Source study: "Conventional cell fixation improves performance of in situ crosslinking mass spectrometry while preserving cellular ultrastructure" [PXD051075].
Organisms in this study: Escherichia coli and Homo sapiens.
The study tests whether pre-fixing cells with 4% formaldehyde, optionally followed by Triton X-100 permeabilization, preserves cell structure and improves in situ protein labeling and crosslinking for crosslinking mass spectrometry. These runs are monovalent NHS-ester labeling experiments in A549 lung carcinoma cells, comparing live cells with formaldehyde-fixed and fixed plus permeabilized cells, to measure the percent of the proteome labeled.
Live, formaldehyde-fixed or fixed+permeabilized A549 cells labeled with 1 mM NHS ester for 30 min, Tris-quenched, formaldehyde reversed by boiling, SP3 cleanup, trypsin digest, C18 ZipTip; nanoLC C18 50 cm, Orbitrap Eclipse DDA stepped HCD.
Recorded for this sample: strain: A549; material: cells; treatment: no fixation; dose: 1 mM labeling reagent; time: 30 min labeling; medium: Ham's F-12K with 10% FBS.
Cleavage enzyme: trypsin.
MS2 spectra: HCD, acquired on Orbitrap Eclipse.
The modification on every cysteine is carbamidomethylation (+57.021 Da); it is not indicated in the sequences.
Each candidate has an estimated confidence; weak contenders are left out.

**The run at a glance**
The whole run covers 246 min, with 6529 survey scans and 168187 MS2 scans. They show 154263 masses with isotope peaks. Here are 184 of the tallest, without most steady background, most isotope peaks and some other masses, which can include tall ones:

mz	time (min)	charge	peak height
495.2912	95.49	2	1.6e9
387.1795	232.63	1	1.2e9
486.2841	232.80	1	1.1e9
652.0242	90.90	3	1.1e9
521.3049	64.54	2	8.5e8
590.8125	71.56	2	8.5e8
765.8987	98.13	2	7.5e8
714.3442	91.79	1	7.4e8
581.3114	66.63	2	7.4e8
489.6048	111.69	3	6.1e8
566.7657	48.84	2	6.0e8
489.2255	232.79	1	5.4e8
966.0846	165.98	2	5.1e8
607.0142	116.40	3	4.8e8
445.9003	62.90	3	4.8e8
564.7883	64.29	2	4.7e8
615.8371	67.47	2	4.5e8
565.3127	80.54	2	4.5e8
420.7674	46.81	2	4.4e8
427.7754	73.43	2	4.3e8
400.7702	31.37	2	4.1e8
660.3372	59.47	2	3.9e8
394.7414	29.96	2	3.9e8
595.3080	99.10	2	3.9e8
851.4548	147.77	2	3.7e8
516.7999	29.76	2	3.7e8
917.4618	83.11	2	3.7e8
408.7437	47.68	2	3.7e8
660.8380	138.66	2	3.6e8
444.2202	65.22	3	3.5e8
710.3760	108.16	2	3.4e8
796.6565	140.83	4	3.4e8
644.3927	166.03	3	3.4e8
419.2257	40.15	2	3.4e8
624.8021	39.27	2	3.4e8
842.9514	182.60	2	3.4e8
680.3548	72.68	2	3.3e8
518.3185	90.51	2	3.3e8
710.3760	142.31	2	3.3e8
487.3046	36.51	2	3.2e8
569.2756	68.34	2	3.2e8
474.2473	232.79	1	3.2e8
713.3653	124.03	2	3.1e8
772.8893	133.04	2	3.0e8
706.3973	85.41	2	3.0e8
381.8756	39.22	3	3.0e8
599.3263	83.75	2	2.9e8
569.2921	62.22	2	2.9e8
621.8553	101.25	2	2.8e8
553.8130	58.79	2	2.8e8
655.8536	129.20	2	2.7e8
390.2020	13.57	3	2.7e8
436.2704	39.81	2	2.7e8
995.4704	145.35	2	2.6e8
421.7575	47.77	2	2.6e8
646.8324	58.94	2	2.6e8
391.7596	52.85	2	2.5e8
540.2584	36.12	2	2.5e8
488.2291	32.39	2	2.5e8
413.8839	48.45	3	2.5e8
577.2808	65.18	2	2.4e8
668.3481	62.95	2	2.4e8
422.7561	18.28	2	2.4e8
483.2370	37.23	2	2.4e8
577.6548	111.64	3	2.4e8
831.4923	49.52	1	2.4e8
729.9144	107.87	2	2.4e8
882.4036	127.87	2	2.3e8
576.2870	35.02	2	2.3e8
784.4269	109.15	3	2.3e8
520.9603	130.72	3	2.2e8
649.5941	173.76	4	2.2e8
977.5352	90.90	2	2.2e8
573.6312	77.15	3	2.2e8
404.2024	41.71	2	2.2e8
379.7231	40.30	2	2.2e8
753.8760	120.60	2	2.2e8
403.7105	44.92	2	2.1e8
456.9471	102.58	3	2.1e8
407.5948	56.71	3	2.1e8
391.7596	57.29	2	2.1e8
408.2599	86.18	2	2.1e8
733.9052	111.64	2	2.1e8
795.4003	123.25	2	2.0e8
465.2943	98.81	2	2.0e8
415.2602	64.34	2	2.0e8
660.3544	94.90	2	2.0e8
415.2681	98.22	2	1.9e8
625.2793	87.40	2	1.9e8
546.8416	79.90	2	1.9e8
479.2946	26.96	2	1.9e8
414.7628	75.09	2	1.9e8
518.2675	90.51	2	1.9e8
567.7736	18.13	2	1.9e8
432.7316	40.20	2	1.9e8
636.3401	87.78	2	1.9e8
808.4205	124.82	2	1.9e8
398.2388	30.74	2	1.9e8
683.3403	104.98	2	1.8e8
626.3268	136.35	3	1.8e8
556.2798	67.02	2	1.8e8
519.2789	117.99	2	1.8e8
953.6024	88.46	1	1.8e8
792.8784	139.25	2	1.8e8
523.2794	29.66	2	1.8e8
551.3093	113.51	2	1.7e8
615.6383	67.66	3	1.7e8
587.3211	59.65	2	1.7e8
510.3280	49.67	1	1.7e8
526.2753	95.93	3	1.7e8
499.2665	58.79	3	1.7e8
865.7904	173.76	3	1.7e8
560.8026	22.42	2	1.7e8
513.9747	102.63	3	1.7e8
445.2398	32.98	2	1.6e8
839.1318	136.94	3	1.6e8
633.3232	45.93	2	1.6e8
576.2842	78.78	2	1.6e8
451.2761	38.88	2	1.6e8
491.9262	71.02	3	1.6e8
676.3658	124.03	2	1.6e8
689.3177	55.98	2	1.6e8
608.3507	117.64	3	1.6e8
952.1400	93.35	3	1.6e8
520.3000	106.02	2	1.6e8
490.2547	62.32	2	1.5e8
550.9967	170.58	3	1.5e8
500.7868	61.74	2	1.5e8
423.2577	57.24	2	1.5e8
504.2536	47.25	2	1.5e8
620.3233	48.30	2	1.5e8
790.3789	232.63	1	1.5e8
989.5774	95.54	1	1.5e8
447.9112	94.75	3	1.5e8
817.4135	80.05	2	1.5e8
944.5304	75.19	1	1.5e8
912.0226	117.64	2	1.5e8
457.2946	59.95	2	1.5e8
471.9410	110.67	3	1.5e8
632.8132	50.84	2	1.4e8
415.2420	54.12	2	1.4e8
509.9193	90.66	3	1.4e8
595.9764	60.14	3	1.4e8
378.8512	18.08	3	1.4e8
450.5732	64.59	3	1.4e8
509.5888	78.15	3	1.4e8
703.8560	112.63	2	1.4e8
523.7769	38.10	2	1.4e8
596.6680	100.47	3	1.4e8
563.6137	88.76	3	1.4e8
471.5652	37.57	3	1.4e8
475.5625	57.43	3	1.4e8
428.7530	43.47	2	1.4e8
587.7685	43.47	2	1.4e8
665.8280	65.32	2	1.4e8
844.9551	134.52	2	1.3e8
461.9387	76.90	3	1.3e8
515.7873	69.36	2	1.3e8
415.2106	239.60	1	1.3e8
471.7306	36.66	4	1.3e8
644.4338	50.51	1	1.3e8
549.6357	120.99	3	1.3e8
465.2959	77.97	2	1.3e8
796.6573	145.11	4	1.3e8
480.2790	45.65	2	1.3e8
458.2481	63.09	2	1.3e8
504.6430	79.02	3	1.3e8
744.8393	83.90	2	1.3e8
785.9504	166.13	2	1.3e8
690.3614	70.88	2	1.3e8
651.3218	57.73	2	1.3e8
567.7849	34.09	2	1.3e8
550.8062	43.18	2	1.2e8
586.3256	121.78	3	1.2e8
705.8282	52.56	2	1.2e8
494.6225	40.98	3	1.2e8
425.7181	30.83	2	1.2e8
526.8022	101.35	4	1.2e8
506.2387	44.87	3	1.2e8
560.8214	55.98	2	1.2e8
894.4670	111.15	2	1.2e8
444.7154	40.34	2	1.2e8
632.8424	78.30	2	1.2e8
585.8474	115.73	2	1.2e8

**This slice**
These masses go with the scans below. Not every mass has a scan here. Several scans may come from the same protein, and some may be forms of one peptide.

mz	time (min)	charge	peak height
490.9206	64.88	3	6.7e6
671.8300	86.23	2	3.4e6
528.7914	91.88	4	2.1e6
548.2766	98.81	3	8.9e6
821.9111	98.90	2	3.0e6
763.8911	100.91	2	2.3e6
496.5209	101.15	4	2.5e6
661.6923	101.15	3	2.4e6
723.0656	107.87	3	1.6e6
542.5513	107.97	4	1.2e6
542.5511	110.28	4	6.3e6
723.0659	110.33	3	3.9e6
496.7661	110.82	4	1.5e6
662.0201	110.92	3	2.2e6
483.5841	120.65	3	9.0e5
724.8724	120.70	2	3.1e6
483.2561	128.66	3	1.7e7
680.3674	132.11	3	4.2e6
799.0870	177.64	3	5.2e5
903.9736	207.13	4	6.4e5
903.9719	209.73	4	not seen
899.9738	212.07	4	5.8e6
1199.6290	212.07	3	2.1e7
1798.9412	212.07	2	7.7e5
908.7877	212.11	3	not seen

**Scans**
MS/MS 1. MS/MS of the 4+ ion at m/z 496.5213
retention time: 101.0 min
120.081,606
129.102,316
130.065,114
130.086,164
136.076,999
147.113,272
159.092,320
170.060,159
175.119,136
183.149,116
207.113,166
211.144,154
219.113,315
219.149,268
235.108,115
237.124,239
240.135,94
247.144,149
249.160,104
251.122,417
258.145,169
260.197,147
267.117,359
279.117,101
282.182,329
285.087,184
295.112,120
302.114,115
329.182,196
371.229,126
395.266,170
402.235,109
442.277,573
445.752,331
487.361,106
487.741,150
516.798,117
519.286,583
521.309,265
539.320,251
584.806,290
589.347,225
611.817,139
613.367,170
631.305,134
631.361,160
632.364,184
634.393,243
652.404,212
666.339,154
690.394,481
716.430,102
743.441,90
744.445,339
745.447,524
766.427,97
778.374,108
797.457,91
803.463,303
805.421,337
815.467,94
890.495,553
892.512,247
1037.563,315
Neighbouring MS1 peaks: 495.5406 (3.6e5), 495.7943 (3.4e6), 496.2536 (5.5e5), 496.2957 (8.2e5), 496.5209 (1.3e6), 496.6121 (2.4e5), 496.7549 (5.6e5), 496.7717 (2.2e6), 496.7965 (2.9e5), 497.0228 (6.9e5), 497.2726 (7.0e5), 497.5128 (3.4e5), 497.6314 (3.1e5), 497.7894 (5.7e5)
ID: EKPLALYMFSSNDKVIK
Posterior probability: 99%
Fragment annotation: 147.113: y1; 260.197: y2; 487.361: y4; 716.430: y6; 803.463: y7; 402.235: y7++; 890.495: y8; 445.752: y8++; 1037.563: y9; 519.286: y9++; 584.806: y10++; 666.339: y11++; 258.145: b2; 539.320: b5; 652.404: b6; 815.467: b7; 129.102: y1-H2O; 130.086: y1-NH3; 240.135: b2-H2O; 521.309: b5-H2O; 634.393: b6-H2O; 797.457: b7-H2O; 183.149: PL-CO internal; 207.113: FS-CO internal; 211.144: PL internal; 235.108: FS internal; 251.122: MF-CO internal; 267.117: YM-CO internal; 279.117: MF internal; 282.182: PLA internal; 295.112: YM internal; 395.266: PLAL internal; 120.081: imm. F; 136.076: imm. Y
Looks chimeric with: WDTFPLGR, 2+, precursor 496.25. Ions: 175.119: y1; 302.114: b2; 442.277: y4; 589.347: y5; 690.394: y6; 805.421: y7

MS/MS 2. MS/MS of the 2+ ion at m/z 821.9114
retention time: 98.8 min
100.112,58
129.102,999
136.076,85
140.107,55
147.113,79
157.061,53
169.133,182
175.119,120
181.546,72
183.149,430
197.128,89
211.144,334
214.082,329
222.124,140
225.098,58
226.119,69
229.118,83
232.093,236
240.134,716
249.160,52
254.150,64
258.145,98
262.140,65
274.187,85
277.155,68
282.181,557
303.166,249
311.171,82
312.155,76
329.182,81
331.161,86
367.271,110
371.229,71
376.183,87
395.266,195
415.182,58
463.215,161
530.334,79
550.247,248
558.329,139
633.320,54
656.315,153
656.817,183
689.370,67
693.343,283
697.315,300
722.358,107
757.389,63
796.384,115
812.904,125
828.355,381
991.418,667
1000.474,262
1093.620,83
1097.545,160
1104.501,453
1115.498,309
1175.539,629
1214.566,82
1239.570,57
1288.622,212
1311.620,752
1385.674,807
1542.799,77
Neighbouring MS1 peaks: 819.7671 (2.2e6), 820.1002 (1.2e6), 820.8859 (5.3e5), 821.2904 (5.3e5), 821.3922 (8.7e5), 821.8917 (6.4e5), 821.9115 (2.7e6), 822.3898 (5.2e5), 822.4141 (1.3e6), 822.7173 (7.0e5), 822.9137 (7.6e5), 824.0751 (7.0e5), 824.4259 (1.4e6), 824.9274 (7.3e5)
Against scan 1, the neutral mass is about 340.25 Da lighter. Recurring here: that scan's b2 and y1. Shifted by that mass: that scan's y6 to 376.183 (y3 here), y7 to 463.215 (y4 here), y8 to 550.247 (y5 here), y9 to 697.315 (y6 here).
ID: EKPLALYMFSSNDK
Posterior probability: 99%
Fragment annotation: 147.113: y1; 262.140: y2; 376.183: y3; 463.215: y4; 550.247: y5; 697.315: y6; 828.355: y7; 991.418: y8; 1104.501: y9; 1175.539: y10; 1288.622: y11; 1385.674: y12; 693.343: y12++; 757.389: y13++; 258.145: b2; 129.102: y1-H2O; 240.134: b2-H2O; 812.904: p-H2O++; 183.149: PL-CO internal; 211.144: PL internal; 249.160: LY-CO internal; 277.155: LY internal; 282.181: PLA internal; 395.266: PLAL internal; 558.329: PLALY internal; 689.370: PLALYM internal; 136.076: imm. Y
Looks chimeric with: SSGVPVDGFYTEEVR, 2+, precursor 821.39. Ions: 175.119: y1; 232.093: b3; 274.187: y2; 331.161: b4; 633.320: y5; 796.384: y6; 1000.474: y8; 1115.498: y9; 1214.566: y10; 1311.620: y11

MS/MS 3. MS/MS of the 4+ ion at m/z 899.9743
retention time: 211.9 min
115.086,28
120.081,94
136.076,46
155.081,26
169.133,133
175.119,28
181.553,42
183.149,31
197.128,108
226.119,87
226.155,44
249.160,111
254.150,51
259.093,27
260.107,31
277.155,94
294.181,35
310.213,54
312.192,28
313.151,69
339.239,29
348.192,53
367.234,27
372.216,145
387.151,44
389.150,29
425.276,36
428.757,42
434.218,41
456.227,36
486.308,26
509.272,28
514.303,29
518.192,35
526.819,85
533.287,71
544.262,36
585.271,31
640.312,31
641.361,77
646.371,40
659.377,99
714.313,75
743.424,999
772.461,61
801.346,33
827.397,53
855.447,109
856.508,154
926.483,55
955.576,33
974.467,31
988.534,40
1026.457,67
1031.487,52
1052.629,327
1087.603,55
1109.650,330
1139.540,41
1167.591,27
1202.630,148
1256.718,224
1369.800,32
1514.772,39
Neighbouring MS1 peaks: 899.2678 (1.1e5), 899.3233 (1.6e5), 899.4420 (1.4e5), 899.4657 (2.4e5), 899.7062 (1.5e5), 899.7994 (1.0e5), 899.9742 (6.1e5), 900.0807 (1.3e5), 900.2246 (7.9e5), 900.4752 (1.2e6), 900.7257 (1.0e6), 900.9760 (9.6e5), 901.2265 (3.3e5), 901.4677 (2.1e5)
ID: YIAPTILTDVDPQSPVMQEEIFGPVLPIVCVR
Posterior probability: 99%
Fragment annotation: 175.119: y1; 434.218: y3; 533.287: y4; 646.371: y5; 743.424: y6; 372.216: y6++; 856.508: y7; 428.757: y7++; 955.576: y8; 1052.629: y9; 526.819: y9++; 1109.650: y10; 1256.718: y11; 1369.800: y12; 277.155: b2; 348.192: b3; 659.377: b6; 772.461: b7; 988.534: b9; 1087.603: b10; 1202.630: b11; 1514.772: b14; 641.361: b6-H2O; 249.160: a2; 155.081: GP internal; 169.133: PV-CO internal; 197.128: PV internal; 226.119: PQ internal; 254.150: GPV internal; 259.093: EE internal; 260.107: MQ internal; 294.181: PTI-H2O internal; 310.213: PVL internal; 312.192: PTI internal; 313.151: PQS internal; 367.234: GPVL internal; 387.151: QEE internal; 389.150: MQE internal; 425.276: PTIL internal; 456.227: PVMQ internal; 509.272: PQSPV internal; 518.192: MQEE internal; 585.271: PVMQE internal; 640.312: PQSPVM internal; 714.313: PVMQEE internal; 120.081: imm. F; 136.076: imm. Y

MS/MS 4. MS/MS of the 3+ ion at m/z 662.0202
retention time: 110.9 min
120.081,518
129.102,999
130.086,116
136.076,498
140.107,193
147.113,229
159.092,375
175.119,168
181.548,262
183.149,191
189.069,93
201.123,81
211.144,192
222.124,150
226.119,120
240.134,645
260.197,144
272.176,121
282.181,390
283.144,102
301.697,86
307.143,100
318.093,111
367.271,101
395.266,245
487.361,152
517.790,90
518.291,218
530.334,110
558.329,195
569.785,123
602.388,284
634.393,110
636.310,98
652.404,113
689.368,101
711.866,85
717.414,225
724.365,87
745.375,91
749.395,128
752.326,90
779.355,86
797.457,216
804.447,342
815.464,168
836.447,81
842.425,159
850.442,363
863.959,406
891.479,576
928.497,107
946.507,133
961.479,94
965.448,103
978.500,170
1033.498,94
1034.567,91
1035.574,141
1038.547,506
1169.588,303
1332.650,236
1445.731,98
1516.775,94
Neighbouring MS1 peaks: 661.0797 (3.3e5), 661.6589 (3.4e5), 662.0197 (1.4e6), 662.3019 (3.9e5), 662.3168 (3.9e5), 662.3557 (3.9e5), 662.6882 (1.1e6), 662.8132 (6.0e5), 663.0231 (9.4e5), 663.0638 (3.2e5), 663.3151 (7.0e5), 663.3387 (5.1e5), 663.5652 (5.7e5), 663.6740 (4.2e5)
Compared with scan 1, the neutral mass is about 0.98 Da heavier. Recurring here: that scan's b6, b7, y1, y2 and y4. Moved by the same mass: that scan's y6 to 717.414, y7 to 804.447, y8 to 891.479, y9 to 1038.547.
ID: EKPLALYMFSSN(+0.98)DKVIK
Posterior probability: 99%
Fragment annotation: 147.113: y1; 260.197: y2; 487.361: y4; 602.388: y5; 301.697: y5++; 717.414: y6; 804.447: y7; 891.479: y8; 1038.547: y9; 1169.588: y10; 1332.650: y11; 1445.731: y12; 1516.775: y13; 863.959: y15++; 652.404: b6; 815.464: b7; 946.507: b8; 129.102: y1-H2O; 130.086: y1-NH3; 240.134: b2-H2O; 634.393: b6-H2O; 797.457: b7-H2O; 928.497: b8-H2O; 183.149: PL-CO internal; 211.144: PL internal; 282.181: PLA internal; 318.093: SN(+0.98)D internal; 395.266: PLAL internal; 558.329: PLALY internal; 689.368: PLALYM internal; 120.081: imm. F; 136.076: imm. Y

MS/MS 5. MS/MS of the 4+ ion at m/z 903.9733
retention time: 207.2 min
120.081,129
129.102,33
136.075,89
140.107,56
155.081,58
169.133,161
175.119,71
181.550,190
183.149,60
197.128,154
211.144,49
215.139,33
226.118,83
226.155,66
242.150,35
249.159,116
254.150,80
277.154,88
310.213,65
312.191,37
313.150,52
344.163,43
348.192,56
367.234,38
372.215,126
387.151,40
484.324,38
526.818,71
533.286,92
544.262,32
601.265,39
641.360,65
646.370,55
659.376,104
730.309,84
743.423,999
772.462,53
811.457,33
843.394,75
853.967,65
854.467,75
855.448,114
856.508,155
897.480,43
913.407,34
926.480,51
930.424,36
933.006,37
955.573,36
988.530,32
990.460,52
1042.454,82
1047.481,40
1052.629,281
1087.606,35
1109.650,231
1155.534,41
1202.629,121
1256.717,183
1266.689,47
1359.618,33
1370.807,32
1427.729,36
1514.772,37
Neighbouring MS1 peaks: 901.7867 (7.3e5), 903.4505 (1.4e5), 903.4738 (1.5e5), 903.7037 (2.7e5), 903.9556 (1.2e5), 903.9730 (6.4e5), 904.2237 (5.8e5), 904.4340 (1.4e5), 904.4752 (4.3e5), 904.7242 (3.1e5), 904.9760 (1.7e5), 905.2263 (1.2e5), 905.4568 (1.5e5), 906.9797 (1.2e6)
Against scan 3, this peptide measures about 16.00 Da heavier. Recurring here: that scan's y6, y6++, y7, y8, y9, y9++, y10 and y11.
ID: YIAPTILTDVDPQSPVM(+15.99)QEEIFGPVLPIVCVR
Posterior probability: 99%
Fragment annotation: 175.119: y1; 533.286: y4; 646.370: y5; 743.423: y6; 372.215: y6++; 856.508: y7; 955.573: y8; 1052.629: y9; 526.818: y9++; 1109.650: y10; 1256.717: y11; 277.154: b2; 348.192: b3; 659.376: b6; 772.462: b7; 988.530: b9; 1087.606: b10; 1202.629: b11; 1427.729: b13; 1514.772: b14; 641.360: b6-H2O; 249.159: a2; 155.081: GP internal; 169.133: PV-CO internal; 183.149: LP-CO internal; 197.128: PV internal; 211.144: LP internal; 215.139: TI internal; 226.118: PQ internal; 254.150: GPV internal; 310.213: PVL internal; 312.191: PTI internal; 313.150: PQS internal; 344.163: PVM(+15.99) internal; 367.234: GPVL internal; 387.151: QEE internal; 601.265: PVM(+15.99)QE internal; 730.309: PVM(+15.99)QEE internal; 120.081: imm. F; 136.075: imm. Y

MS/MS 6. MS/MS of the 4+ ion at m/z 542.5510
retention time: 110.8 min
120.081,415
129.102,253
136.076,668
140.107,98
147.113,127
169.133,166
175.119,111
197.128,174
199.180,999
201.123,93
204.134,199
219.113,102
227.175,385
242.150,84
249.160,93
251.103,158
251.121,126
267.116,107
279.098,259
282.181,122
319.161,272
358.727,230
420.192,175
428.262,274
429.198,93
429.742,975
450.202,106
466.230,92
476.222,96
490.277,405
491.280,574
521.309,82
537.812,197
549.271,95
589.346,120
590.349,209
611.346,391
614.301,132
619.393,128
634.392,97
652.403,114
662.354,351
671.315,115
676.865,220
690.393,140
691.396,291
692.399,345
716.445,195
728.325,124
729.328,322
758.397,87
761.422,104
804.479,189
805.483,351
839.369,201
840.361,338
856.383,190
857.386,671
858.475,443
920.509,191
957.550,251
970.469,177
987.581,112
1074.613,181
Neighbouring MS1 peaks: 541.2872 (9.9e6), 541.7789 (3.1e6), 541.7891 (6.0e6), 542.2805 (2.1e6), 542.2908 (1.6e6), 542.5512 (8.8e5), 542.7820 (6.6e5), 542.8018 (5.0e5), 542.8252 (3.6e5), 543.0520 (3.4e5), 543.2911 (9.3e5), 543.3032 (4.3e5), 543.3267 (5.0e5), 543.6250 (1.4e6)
ID: EKPLALYMFSSNDKVIK(+56.03)K
Posterior probability: 20%
Could also be: EKPLALYMFSSNDK(+56.03)VIKK (prob. 15%)
Same sequence; the site is what is uncertain.
Fragment annotation for the first candidate: 147.113: y1; 987.581: y8; 1074.613: y9; 537.812: y9++; 611.346: y10++; 676.865: y11++; 758.397: y12++; 652.403: b6; 129.102: y1-H2O; 521.309: b5-H2O; 634.392: b6-H2O; 120.081: imm. F; 136.076: imm. Y

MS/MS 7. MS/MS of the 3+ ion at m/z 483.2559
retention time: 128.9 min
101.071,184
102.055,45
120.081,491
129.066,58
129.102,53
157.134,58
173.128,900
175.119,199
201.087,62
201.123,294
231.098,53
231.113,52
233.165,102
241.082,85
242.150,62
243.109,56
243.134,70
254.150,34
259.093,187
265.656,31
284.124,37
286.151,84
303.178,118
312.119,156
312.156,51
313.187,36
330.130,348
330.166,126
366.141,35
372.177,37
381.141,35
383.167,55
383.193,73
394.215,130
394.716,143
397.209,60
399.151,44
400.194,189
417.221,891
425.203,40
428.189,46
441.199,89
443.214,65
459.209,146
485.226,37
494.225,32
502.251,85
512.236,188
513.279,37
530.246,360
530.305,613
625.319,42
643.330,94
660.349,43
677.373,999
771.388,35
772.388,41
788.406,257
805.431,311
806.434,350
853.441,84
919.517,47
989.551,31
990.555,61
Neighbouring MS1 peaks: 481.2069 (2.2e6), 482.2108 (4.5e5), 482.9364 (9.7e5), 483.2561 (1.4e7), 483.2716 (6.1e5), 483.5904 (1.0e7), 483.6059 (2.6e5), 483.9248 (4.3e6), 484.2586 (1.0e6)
ID: SLEEAIQFINQR
Posterior probability: 99%
Fragment annotation: 175.119: y1; 303.178: y2; 417.221: y3; 530.305: y4; 265.656: y4++; 677.373: y5; 805.431: y6; 989.551: y8; 201.123: b2; 330.166: b3; 459.209: b4; 530.246: b5; 643.330: b6; 771.388: b7; 286.151: y2-NH3; 400.194: y3-NH3; 513.279: y4-NH3; 660.349: y5-NH3; 788.406: y6-NH3; 312.156: b3-H2O; 441.199: b4-H2O; 512.236: b5-H2O; 625.319: b6-H2O; 173.128: a2; 502.251: a5; 201.087: EA internal; 231.098: EE-CO internal; 241.082: EE-H2O internal; 242.150: IQ internal; 243.109: NQ internal; 243.134: LE internal; 259.093: EE internal; 312.119: EEA-H2O internal; 313.187: AIQ internal; 330.130: EEA internal; 372.177: LEE internal; 443.214: LEEA internal; 101.071: imm. Q; 102.055: imm. E; 120.081: imm. F

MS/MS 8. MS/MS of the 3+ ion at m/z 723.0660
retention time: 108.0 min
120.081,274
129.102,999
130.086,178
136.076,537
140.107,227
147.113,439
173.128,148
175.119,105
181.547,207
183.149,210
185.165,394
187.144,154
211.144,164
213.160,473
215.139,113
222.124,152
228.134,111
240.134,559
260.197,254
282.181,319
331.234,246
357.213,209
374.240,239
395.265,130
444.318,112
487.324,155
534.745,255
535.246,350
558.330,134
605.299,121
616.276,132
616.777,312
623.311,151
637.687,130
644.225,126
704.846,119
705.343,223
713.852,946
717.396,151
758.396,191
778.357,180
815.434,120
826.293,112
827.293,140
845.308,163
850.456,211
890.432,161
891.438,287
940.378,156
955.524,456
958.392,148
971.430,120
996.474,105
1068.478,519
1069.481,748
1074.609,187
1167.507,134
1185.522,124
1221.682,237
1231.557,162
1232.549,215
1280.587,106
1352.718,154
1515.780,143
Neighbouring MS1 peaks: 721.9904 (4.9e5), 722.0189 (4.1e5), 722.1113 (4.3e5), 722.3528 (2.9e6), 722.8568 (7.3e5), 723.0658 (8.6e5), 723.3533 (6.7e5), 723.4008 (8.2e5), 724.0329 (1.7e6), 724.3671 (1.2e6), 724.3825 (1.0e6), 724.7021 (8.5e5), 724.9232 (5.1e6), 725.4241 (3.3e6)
Compared with scan 1, this peptide measures about 184.12 Da heavier. The peaks in common include scan 1's y1. Shifted by that mass, divided by the ion's charge: scan 1's y2 to 444.318 (y3 here), y8 to 1074.609 (y9 here), y9 to 1221.682 (y10 here), y11++ to 758.396 (y12++ here).
ID: EKPLALYMFSSNDKVIK(+56.03)K
Posterior probability: 90%
Fragment annotation: 147.113: y1; 331.234: y2; 444.318: y3; 1074.609: y9; 1221.682: y10; 1352.718: y11; 1515.780: y12; 758.396: y12++; 850.456: y14++; 955.524: y16++; 129.102: y1-H2O; 130.086: y1-NH3; 240.134: b2-H2O; 282.181: PLA internal; 395.265: PLAL internal; 558.330: PLALY internal; 120.081: imm. F; 136.076: imm. Y

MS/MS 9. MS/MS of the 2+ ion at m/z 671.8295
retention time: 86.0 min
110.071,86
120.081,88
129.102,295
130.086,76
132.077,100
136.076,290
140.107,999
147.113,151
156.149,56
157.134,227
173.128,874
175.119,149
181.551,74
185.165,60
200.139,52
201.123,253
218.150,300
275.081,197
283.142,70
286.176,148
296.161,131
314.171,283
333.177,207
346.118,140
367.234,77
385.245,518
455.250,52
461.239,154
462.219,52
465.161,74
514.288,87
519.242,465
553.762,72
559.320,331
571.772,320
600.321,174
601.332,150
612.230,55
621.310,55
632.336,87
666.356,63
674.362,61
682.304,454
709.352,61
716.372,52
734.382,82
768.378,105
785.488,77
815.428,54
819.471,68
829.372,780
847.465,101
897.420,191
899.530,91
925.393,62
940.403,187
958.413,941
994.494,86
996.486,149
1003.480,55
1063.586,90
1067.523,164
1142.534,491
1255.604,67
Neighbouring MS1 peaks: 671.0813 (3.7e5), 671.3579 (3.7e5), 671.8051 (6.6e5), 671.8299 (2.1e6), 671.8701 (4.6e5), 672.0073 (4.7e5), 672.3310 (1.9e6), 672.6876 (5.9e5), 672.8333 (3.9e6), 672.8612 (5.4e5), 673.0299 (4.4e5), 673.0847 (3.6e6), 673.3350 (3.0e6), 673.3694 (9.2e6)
ID: SLK(+56.03)EFYGEDAK
Posterior probability: 90%
Fragment annotation: 147.113: y1; 218.150: y2; 333.177: y3; 462.219: y4; 519.242: y5; 682.304: y6; 829.372: y7; 958.413: y8; 1142.534: y9; 571.772: y9++; 201.123: b2; 385.245: b3; 514.288: b4; 129.102: y1-H2O; 130.086: y1-NH3; 200.139: y2-H2O; 940.403: y8-H2O; 367.234: b3-H2O; 173.128: a2; 286.176: K(+56.03)E-CO internal; 296.161: K(+56.03)E-H2O internal; 314.171: K(+56.03)E internal; 461.239: K(+56.03)EF internal; 465.161: YGED internal; 120.081: imm. F; 136.076: imm. Y

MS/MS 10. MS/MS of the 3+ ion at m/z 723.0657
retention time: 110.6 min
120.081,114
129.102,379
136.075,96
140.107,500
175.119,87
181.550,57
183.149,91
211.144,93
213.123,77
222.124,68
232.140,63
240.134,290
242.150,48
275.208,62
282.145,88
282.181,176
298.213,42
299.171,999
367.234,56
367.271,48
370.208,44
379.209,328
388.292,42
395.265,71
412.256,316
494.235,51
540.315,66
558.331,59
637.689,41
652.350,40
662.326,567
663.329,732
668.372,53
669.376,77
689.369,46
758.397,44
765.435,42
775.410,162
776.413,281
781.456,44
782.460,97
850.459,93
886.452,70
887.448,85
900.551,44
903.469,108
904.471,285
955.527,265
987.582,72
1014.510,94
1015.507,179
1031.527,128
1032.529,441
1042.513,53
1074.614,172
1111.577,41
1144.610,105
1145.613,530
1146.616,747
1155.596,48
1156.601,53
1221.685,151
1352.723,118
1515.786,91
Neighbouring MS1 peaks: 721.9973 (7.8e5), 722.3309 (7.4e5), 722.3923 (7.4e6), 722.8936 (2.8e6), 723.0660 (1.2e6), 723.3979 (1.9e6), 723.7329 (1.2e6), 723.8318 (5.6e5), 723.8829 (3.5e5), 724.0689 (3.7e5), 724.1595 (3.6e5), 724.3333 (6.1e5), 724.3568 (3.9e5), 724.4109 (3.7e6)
The same precursor as scan 8, but 3 min later. A modification may sit on another residue here, which would move the fragments between the two sites. Shared peaks include that scan's y9, y10, y11, y12, y12++, y14++ and y16++.
ID: EKPLALYMFSSNDK(+56.03)VIKK
Posterior probability: 85%
Fragment annotation: 275.208: y2; 388.292: y3; 900.551: y7; 987.582: y8; 1074.614: y9; 1221.685: y10; 1352.723: y11; 1515.786: y12; 758.397: y12++; 850.459: y14++; 955.527: y16++; 129.102: y1-H2O; 240.134: b2-H2O; 120.081: imm. F; 136.075: imm. Y

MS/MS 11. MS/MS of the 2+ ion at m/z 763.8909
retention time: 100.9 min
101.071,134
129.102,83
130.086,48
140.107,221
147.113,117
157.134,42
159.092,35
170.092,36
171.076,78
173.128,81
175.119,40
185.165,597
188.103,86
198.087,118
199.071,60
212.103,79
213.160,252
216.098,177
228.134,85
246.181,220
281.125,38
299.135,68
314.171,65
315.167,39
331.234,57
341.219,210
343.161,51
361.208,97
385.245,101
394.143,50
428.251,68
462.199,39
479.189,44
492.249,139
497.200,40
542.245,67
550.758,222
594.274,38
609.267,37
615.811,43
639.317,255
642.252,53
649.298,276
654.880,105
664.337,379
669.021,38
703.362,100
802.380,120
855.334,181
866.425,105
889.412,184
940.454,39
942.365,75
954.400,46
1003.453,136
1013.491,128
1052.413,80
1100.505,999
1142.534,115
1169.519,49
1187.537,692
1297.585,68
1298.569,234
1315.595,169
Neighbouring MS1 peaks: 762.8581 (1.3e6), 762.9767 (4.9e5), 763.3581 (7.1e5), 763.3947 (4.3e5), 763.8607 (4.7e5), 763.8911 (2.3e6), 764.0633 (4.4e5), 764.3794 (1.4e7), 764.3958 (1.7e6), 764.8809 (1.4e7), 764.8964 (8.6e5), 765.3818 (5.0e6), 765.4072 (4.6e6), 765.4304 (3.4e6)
ID: SLK(+56.03)EFYGEDAK(+56.03)K
Posterior probability: 40%
Fragment annotation: 147.113: y1; 331.234: y2; 703.362: y6; 866.425: y7; 1013.491: y8; 1142.534: y9; 385.245: b3; 129.102: y1-H2O; 130.086: y1-NH3; 173.128: a2

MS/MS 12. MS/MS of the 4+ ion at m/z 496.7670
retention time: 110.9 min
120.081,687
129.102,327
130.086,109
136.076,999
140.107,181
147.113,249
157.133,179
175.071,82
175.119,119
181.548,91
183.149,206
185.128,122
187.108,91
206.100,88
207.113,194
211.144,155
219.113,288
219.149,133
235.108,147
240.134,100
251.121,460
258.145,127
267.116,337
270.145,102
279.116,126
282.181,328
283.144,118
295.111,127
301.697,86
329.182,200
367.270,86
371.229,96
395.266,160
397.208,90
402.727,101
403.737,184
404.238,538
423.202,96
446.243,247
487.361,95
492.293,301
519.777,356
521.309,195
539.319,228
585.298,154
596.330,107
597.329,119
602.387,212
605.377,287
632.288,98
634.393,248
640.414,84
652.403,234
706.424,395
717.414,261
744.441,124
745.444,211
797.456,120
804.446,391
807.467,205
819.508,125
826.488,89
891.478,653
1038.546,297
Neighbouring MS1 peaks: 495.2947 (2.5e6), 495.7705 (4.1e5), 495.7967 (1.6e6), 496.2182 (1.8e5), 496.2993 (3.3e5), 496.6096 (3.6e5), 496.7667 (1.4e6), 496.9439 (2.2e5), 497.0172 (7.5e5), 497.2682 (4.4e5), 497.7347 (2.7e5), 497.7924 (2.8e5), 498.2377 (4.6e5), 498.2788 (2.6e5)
Same neutral mass as scan 4, at another charge and at about the same time. Recurring here: scan 4's y1, y4, y5, y5++, y6, y7, y8 and y9.
ID: EKPLALYMFSSN(+0.98)DKVIK
Posterior probability: 99%
Fragment annotation: 147.113: y1; 487.361: y4; 602.387: y5; 301.697: y5++; 717.414: y6; 804.446: y7; 402.727: y7++; 891.478: y8; 446.243: y8++; 1038.546: y9; 519.777: y9++; 585.298: y10++; 258.145: b2; 539.319: b5; 652.403: b6; 129.102: y1-H2O; 130.086: y1-NH3; 240.134: b2-H2O; 521.309: b5-H2O; 634.393: b6-H2O; 797.456: b7-H2O; 157.133: LA-CO internal; 175.071: SS internal; 183.149: PL-CO internal; 185.128: LA internal; 207.113: FS-CO internal; 211.144: PL internal; 235.108: FS internal; 251.121: MF-CO internal; 267.116: YM-CO internal; 279.116: MF internal; 282.181: PLA internal; 295.111: YM internal; 395.266: PLAL internal; 120.081: imm. F; 136.076: imm. Y

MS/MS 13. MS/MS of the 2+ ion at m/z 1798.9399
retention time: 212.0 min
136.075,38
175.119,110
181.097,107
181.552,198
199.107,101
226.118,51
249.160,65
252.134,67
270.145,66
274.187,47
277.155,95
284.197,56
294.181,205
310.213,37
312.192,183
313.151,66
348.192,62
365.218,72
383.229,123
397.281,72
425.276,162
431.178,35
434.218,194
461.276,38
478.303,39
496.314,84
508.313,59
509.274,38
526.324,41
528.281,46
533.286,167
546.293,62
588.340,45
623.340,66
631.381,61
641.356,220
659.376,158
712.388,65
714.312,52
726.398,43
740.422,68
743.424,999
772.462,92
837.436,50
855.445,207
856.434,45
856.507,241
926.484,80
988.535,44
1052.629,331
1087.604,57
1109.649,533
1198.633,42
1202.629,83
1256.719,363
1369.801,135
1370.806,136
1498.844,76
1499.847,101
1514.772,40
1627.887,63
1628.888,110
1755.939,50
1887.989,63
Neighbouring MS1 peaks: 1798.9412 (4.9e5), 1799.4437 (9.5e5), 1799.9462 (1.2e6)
Same neutral mass as scan 3, in a different charge state and at about the same time. Shared peaks include scan 3's y3, y4, y6, y7, y9, y10, y11 and y12.
ID: YIAPTILTDVDPQSPVMQEEIFGPVLPIVCVR
Posterior probability: 99%
Fragment annotation: 175.119: y1; 274.187: y2; 434.218: y3; 533.286: y4; 743.424: y6; 856.507: y7; 1052.629: y9; 1109.649: y10; 1256.719: y11; 1369.801: y12; 1498.844: y13; 1627.887: y14; 1755.939: y15; 277.155: b2; 348.192: b3; 546.293: b5; 659.376: b6; 772.462: b7; 988.535: b9; 1087.604: b10; 1202.629: b11; 1514.772: b14; 726.398: y6-NH3; 528.281: b5-H2O; 249.160: a2; 631.381: a6; 181.097: PT-H2O internal; 199.107: PT internal; 226.118: PQ internal; 252.134: APT-H2O internal; 270.145: APT internal; 294.181: PTI-H2O internal; 310.213: PVL internal; 312.192: PTI internal; 313.151: PQS internal; 383.229: IAPT internal; 425.276: PTIL internal; 431.178: TDVD internal; 509.274: PQSPV internal; 526.324: PTILT internal; 714.312: PVMQEE internal; 136.075: imm. Y; 1370.806: y12 isotope; 1499.847: y13 isotope; 1628.888: y14 isotope

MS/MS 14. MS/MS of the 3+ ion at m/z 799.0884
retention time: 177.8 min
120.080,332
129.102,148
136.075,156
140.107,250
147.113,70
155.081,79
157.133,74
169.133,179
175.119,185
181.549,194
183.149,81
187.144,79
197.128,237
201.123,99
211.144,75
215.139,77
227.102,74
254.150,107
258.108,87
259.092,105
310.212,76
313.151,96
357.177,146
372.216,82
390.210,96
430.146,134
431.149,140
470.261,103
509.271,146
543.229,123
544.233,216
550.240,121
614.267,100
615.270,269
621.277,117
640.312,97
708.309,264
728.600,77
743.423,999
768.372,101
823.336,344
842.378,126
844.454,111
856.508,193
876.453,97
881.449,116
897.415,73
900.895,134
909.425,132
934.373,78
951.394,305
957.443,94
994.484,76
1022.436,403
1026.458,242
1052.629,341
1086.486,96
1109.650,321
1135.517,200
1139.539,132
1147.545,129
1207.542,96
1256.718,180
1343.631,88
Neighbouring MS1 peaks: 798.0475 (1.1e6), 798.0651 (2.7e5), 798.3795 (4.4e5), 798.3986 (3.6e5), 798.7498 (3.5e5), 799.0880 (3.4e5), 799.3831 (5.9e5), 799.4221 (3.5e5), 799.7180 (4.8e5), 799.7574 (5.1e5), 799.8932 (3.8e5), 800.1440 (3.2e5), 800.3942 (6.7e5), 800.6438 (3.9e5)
Against scan 13, this peptide measures about 1201.62 Da lighter. Shared peaks include that scan's y1, y6, y7, y9, y10 and y11. Moved by the same mass: that scan's b14 to 313.151 (b3 here).
ID: PQSPVMQEEIFGPVLPIVCVR
Posterior probability: 99%
Fragment annotation: 175.119: y1; 743.423: y6; 372.216: y6++; 856.508: y7; 1052.629: y9; 1109.650: y10; 1256.718: y11; 313.151: b3; 509.271: b5; 640.312: b6; 768.372: b7; 897.415: b8; 1026.458: b9; 1139.539: b10; 1343.631: b12; 254.150: GPV internal; 310.212: PVL internal; 120.080: imm. F

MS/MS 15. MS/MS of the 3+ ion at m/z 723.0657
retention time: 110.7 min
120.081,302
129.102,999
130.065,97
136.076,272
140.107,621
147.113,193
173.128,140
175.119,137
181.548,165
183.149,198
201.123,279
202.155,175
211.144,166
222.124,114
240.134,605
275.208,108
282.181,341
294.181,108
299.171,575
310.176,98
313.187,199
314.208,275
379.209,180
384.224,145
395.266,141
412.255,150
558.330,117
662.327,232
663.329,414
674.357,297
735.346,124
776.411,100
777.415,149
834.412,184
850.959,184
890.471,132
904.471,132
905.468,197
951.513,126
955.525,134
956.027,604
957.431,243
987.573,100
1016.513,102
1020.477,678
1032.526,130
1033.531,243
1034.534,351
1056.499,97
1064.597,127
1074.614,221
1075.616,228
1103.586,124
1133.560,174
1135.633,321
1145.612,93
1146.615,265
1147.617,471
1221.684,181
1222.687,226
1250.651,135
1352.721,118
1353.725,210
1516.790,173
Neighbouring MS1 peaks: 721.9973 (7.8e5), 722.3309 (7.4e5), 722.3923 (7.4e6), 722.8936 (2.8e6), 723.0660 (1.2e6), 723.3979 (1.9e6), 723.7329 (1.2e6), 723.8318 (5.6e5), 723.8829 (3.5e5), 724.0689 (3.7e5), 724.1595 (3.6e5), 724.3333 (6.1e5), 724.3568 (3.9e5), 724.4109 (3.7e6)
ID: EKPLALYMFSSNDK(+56.03)VIKK
Posterior probability: 30%
Fragment annotation: 147.113: y1; 275.208: y2; 1074.614: y9; 1221.684: y10; 1352.721: y11; 955.525: y16++; 129.102: y1-H2O; 240.134: b2-H2O; 120.081: imm. F; 136.076: imm. Y; 1075.616: y9 isotope; 1222.687: y10 isotope

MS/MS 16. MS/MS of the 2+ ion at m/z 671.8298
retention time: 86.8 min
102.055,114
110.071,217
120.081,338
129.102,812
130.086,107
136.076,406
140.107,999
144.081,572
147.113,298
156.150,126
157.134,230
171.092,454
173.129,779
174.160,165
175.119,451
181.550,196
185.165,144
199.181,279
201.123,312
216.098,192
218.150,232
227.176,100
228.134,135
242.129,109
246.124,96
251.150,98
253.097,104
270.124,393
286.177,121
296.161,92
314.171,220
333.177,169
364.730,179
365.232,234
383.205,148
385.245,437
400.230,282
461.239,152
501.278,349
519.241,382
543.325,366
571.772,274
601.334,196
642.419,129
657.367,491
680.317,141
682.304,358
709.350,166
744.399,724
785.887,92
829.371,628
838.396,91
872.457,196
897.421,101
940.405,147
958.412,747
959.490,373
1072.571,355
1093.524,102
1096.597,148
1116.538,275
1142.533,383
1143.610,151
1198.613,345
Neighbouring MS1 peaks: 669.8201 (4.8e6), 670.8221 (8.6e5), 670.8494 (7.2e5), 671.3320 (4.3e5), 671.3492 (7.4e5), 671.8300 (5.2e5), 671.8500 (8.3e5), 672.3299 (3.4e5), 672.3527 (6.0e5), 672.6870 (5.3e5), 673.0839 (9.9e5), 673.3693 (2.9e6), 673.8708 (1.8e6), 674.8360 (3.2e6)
The same precursor as scan 9. The peaks in common include that scan's y2, y3, y5, y6, y7, y8, y9 and y9++.
ID: SLK(+56.03)EFYGEDAK
Posterior probability: 90%
Fragment annotation: 147.113: y1; 218.150: y2; 333.177: y3; 519.241: y5; 682.304: y6; 829.371: y7; 958.412: y8; 1142.533: y9; 571.772: y9++; 201.123: b2; 385.245: b3; 129.102: y1-H2O; 130.086: y1-NH3; 940.405: y8-H2O; 173.129: a2; 461.239: K(+56.03)EF internal; 102.055: imm. E; 120.081: imm. F; 136.076: imm. Y

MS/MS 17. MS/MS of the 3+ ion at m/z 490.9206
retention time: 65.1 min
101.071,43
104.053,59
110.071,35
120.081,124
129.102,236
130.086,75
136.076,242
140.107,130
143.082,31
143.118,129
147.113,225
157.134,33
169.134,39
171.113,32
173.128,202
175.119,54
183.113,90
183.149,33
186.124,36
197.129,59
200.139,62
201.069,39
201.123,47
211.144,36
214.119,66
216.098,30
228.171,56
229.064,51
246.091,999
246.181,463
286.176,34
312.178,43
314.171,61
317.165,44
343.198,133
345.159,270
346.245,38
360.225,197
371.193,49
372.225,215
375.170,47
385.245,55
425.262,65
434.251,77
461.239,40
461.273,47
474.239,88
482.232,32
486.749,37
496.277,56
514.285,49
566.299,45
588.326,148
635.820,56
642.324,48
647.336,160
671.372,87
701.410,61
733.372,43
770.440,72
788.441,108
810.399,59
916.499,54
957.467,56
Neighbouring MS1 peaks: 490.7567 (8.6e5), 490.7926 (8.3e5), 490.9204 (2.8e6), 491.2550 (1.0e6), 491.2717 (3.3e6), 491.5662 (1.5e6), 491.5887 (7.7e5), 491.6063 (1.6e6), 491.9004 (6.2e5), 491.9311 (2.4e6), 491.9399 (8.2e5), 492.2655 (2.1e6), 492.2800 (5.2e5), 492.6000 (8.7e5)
Compared with scan 16, the neutral mass is about 128.09 Da heavier. The peaks in common include scan 16's b2, b3 and y1. Moved by the same mass: that scan's y2 to 346.245 (y3 here), y3 to 461.273 (y4 here), y5 to 647.336 (y6 here), y6 to 810.399 (y7 here), y7 to 957.467 (y8 here).
ID: SLK(+56.03)EFYGEDAKK
Posterior probability: 90%
Fragment annotation: 147.113: y1; 346.245: y3; 461.273: y4; 647.336: y6; 810.399: y7; 957.467: y8; 635.820: y10++; 201.123: b2; 385.245: b3; 514.285: b4; 129.102: y1-H2O; 130.086: y1-NH3; 183.113: b2-H2O; 496.277: b4-H2O; 173.128: a2; 461.239: K(+56.03)EF internal; 120.081: imm. F; 136.076: imm. Y

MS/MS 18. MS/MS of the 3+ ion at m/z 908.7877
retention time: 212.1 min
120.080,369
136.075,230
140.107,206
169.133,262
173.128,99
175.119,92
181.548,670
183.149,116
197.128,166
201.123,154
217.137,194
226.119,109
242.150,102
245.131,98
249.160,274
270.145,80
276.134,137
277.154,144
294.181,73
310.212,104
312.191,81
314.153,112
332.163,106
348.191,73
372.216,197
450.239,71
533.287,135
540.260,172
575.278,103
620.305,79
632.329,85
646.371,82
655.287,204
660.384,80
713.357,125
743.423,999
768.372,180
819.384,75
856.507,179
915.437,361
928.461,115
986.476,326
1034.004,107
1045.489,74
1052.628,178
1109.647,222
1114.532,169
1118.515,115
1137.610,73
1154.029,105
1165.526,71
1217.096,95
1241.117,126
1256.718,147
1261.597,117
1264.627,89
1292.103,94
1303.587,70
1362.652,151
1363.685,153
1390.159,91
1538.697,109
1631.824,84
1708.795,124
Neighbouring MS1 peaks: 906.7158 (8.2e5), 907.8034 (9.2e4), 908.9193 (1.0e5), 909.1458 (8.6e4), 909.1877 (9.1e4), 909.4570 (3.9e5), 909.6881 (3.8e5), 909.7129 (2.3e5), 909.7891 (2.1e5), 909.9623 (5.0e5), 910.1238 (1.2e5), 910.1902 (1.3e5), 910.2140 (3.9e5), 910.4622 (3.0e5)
Against scan 14, this peptide measures about 329.10 Da heavier. Shared peaks include scan 14's y1, y6, y6++, y7, y9, y10 and y11.
ID: DVDPQSPVMQEEIFGPVLPIVCVR
Posterior probability: 90%
Fragment annotation: 175.119: y1; 533.287: y4; 646.371: y5; 743.423: y6; 372.216: y6++; 856.507: y7; 1052.628: y9; 1109.647: y10; 1256.718: y11; 310.212: PVL internal; 120.080: imm. F

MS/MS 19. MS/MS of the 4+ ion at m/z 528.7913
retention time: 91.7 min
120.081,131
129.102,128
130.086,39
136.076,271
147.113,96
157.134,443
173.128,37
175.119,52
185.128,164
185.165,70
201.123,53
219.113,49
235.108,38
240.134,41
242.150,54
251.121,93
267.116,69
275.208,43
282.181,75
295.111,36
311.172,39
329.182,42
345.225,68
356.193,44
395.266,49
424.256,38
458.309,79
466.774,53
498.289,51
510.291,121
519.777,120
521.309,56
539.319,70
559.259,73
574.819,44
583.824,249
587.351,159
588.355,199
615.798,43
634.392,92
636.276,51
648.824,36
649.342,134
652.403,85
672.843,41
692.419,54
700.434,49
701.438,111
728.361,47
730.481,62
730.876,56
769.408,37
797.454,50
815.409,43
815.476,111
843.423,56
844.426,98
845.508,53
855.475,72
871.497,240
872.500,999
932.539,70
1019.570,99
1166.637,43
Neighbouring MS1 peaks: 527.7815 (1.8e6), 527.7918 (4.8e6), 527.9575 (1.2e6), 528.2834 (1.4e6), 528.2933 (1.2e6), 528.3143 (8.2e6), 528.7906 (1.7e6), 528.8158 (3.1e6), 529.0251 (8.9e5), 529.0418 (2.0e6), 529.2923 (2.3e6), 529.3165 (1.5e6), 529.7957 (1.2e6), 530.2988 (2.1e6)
Compared with scan 12, the neutral mass is about 128.10 Da heavier. Shared peaks include that scan's b5, b6 and y1. Moved by the same mass, divided by the ion's charge: that scan's y5 to 730.481 (y6 here), y6 to 845.508 (y7 here), y7 to 932.539 (y8 here), y7++ to 466.774 (y8++ here), y8 to 1019.570 (y9 here).
ID: EKPLALYMFSSN(+0.98)DKVIKK
Posterior probability: 98%
Fragment annotation: 147.113: y1; 275.208: y2; 730.481: y6; 845.508: y7; 932.539: y8; 466.774: y8++; 1019.570: y9; 510.291: y9++; 1166.637: y10; 583.824: y10++; 649.342: y11++; 730.876: y12++; 539.319: b5; 652.403: b6; 129.102: y1-H2O; 130.086: y1-NH3; 574.819: y10-H2O++; 240.134: b2-H2O; 521.309: b5-H2O; 634.392: b6-H2O; 797.454: b7-H2O; 282.181: PLA internal; 395.266: PLAL internal; 120.081: imm. F; 136.076: imm. Y

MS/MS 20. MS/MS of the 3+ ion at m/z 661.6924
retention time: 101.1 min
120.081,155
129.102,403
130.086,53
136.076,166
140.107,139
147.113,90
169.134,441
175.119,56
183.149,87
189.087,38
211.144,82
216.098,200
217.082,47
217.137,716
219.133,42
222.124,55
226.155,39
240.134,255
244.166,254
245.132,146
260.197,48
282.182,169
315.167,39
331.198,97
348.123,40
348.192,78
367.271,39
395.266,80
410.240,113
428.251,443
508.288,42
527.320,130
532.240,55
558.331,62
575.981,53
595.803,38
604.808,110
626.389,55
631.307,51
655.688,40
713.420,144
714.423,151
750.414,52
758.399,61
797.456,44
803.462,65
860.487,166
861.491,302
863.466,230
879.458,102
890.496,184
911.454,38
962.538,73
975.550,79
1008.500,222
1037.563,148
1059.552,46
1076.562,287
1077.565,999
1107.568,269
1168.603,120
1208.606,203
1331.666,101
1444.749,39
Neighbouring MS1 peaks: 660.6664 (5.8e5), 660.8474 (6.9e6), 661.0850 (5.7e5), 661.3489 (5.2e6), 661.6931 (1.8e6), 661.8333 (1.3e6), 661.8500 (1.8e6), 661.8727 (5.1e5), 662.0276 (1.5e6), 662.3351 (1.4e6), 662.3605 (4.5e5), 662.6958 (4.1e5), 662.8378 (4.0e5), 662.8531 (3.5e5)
The same neutral mass as scan 1, in a different charge state and at about the same time. The peaks in common include scan 1's y1, y2, y7, y8 and y9.
ID: EKPLALYMFSSNDKVIK
Posterior probability: 99%
Fragment annotation: 147.113: y1; 260.197: y2; 803.462: y7; 890.496: y8; 1037.563: y9; 1168.603: y10; 1331.666: y11; 1444.749: y12; 758.399: y13++; 863.466: y15++; 575.981: y15+++; 129.102: y1-H2O; 130.086: y1-NH3; 240.134: b2-H2O; 797.456: b7-H2O; 655.688: p-H2O+++; 282.182: PLA internal; 348.192: ALY internal; 395.266: PLAL internal; 558.331: PLALY internal; 120.081: imm. F; 136.076: imm. Y

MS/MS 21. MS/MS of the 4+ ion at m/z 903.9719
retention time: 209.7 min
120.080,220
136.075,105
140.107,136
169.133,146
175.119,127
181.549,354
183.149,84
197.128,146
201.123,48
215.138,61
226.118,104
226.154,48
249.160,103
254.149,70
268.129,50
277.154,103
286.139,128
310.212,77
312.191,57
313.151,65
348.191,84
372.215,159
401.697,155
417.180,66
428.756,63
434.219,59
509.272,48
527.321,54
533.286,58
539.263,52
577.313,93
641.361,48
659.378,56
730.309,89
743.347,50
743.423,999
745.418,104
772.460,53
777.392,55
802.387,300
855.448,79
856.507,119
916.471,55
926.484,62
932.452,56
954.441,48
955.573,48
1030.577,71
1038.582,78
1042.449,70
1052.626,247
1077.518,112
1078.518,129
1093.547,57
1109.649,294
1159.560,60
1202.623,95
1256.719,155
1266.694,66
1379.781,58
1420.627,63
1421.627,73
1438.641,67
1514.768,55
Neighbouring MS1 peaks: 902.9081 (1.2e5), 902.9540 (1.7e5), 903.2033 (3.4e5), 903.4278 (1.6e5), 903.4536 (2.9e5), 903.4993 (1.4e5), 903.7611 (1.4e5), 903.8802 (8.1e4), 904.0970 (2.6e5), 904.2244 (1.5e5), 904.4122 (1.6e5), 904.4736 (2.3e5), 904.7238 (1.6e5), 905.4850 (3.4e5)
The same precursor as scan 5, but 3 min later. Shared peaks include scan 5's y4, y6, y6++, y7, y8, y9, y10 and y11.
ID: YIAPTILTDVDPQSPVM(+15.99)QEEIFGPVLPIVCVR
Posterior probability: 90%
Fragment annotation: 175.119: y1; 434.219: y3; 533.286: y4; 743.423: y6; 372.215: y6++; 856.507: y7; 428.756: y7++; 955.573: y8; 1052.626: y9; 1109.649: y10; 1256.719: y11; 277.154: b2; 348.191: b3; 659.378: b6; 772.460: b7; 1202.623: b11; 1514.768: b14; 641.361: b6-H2O; 249.160: a2; 169.133: PV-CO internal; 197.128: PV internal; 215.138: TI internal; 226.118: PQ internal; 254.149: GPV internal; 310.212: PVL internal; 312.191: PTI internal; 313.151: PQS internal; 509.272: PQSPV internal; 730.309: PVM(+15.99)QEE internal; 120.080: imm. F; 136.075: imm. Y

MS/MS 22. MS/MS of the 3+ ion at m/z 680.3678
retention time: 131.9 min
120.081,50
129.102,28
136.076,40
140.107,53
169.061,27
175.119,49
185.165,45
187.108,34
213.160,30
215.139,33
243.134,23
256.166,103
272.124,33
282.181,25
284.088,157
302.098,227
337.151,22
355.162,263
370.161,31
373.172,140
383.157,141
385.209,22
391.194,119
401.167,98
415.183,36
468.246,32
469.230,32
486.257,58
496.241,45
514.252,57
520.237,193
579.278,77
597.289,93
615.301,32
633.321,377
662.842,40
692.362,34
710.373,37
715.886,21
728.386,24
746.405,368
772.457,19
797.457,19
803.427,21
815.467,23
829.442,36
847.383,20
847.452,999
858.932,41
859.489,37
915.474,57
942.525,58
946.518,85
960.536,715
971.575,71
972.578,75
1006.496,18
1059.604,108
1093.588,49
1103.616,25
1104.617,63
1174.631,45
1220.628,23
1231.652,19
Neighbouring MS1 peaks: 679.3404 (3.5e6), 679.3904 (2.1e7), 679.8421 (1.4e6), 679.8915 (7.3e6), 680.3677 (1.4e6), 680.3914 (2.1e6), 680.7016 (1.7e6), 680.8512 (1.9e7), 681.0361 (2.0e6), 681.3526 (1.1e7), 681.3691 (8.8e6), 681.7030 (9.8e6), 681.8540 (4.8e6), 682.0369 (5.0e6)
ID: EKPLALYMFSSNDKVIK(+56.03)
Posterior probability: 40%
Fragment annotation: 772.457: y6; 859.489: y7; 815.467: b7; 797.457: b7-H2O; 120.081: imm. F; 136.076: imm. Y

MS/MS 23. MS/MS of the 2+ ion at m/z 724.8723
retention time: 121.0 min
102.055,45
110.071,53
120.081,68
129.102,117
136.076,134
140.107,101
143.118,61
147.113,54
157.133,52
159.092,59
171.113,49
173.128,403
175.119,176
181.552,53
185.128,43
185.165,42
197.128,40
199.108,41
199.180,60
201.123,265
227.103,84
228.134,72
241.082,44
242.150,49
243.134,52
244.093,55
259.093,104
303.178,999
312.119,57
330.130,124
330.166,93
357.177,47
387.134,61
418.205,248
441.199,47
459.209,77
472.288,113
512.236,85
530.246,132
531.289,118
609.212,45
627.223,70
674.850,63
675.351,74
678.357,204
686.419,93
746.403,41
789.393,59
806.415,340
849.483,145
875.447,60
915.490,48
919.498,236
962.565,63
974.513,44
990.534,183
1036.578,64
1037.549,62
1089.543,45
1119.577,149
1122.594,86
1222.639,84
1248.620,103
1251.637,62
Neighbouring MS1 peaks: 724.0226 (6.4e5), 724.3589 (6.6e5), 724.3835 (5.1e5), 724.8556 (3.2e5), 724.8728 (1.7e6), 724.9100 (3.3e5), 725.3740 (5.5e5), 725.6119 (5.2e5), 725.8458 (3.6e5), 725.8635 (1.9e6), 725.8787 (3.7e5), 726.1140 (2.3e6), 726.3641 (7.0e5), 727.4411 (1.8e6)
Relative to scan 7, the neutral mass is about 0.98 Da heavier. Shared peaks include that scan's b2, b3, b4, b5, y1 and y2. Moved by the same mass: scan 7's y3 to 418.205, y4 to 531.289, y5 to 678.357, y6 to 806.415, y8 to 990.534.
ID: SLEEAIQFIN(+0.98)QR
Posterior probability: 99%
Fragment annotation: 175.119: y1; 303.178: y2; 418.205: y3; 531.289: y4; 678.357: y5; 806.415: y6; 919.498: y7; 990.534: y8; 1119.577: y9; 1248.620: y10; 201.123: b2; 330.166: b3; 459.209: b4; 530.246: b5; 789.393: y6-NH3; 441.199: b4-H2O; 512.236: b5-H2O; 173.128: a2; 157.133: AI-CO internal; 185.128: AI internal; 241.082: EE-H2O internal; 242.150: IQ internal; 243.134: LE internal; 244.093: N(+0.98)Q internal; 259.093: EE internal; 312.119: EEA-H2O internal; 330.130: EEA internal; 357.177: IN(+0.98)Q internal; 102.055: imm. E; 120.081: imm. F

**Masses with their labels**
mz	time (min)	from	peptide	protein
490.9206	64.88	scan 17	SLK(+56.03)EFYGEDAKK	ALDH3A1
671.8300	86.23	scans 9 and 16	SLK(+56.03)EFYGEDAK	ALDH3A1
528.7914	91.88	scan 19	EKPLALYMFSSN(+0.98)DKVIKK	ALDH3A1
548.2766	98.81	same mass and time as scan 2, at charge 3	EKPLALYMFSSNDK	ALDH3A1
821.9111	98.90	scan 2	EKPLALYMFSSNDK	ALDH3A1
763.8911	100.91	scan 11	SLK(+56.03)EFYGEDAK(+56.03)K (only a guess)	ALDH3A1, if the peptide is right
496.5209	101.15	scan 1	EKPLALYMFSSNDKVIK	ALDH3A1
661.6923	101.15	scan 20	EKPLALYMFSSNDKVIK	ALDH3A1
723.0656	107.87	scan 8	EKPLALYMFSSNDKVIK(+56.03)K	ALDH3A1
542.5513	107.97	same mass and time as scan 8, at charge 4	EKPLALYMFSSNDKVIK(+56.03)K	ALDH3A1
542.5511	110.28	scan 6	EKPLALYMFSSNDKVIK(+56.03)K (only a guess)	ALDH3A1, if the peptide is right
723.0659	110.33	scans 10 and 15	EKPLALYMFSSNDK(+56.03)VIKK	ALDH3A1
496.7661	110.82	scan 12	EKPLALYMFSSN(+0.98)DKVIK	ALDH3A1
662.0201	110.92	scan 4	EKPLALYMFSSN(+0.98)DKVIK	ALDH3A1
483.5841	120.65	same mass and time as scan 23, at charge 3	SLEEAIQFIN(+0.98)QR	ALDH3A1
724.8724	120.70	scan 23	SLEEAIQFIN(+0.98)QR	ALDH3A1
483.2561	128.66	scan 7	SLEEAIQFINQR	ALDH3A1
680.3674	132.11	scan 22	EKPLALYMFSSNDKVIK(+56.03) (only a guess)	ALDH3A1, if the peptide is right
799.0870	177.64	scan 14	PQSPVMQEEIFGPVLPIVCVR	ALDH3A1
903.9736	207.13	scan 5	YIAPTILTDVDPQSPVM(+15.99)QEEIFGPVLPIVCVR	ALDH3A1
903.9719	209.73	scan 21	YIAPTILTDVDPQSPVM(+15.99)QEEIFGPVLPIVCVR	ALDH3A1
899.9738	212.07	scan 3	YIAPTILTDVDPQSPVMQEEIFGPVLPIVCVR	ALDH3A1
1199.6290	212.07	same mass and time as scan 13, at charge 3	YIAPTILTDVDPQSPVMQEEIFGPVLPIVCVR	ALDH3A1
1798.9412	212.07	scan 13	YIAPTILTDVDPQSPVMQEEIFGPVLPIVCVR	ALDH3A1
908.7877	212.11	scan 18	DVDPQSPVMQEEIFGPVLPIVCVR	ALDH3A1

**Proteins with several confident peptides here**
- Scans 1, 2, 3, 4, 5, 7, 8, 9, 10, 12, 13, 14, 16, 17, 18, 19, 20, 21 and 23: 9 peptides of Aldehyde dehydrogenase, dimeric NADP-preferring (ALDH3A1, P30838). These scans cover residues 267-278 and 315-376 of its 453 residues. Scans 6, 11, 15 and 22 may belong here too.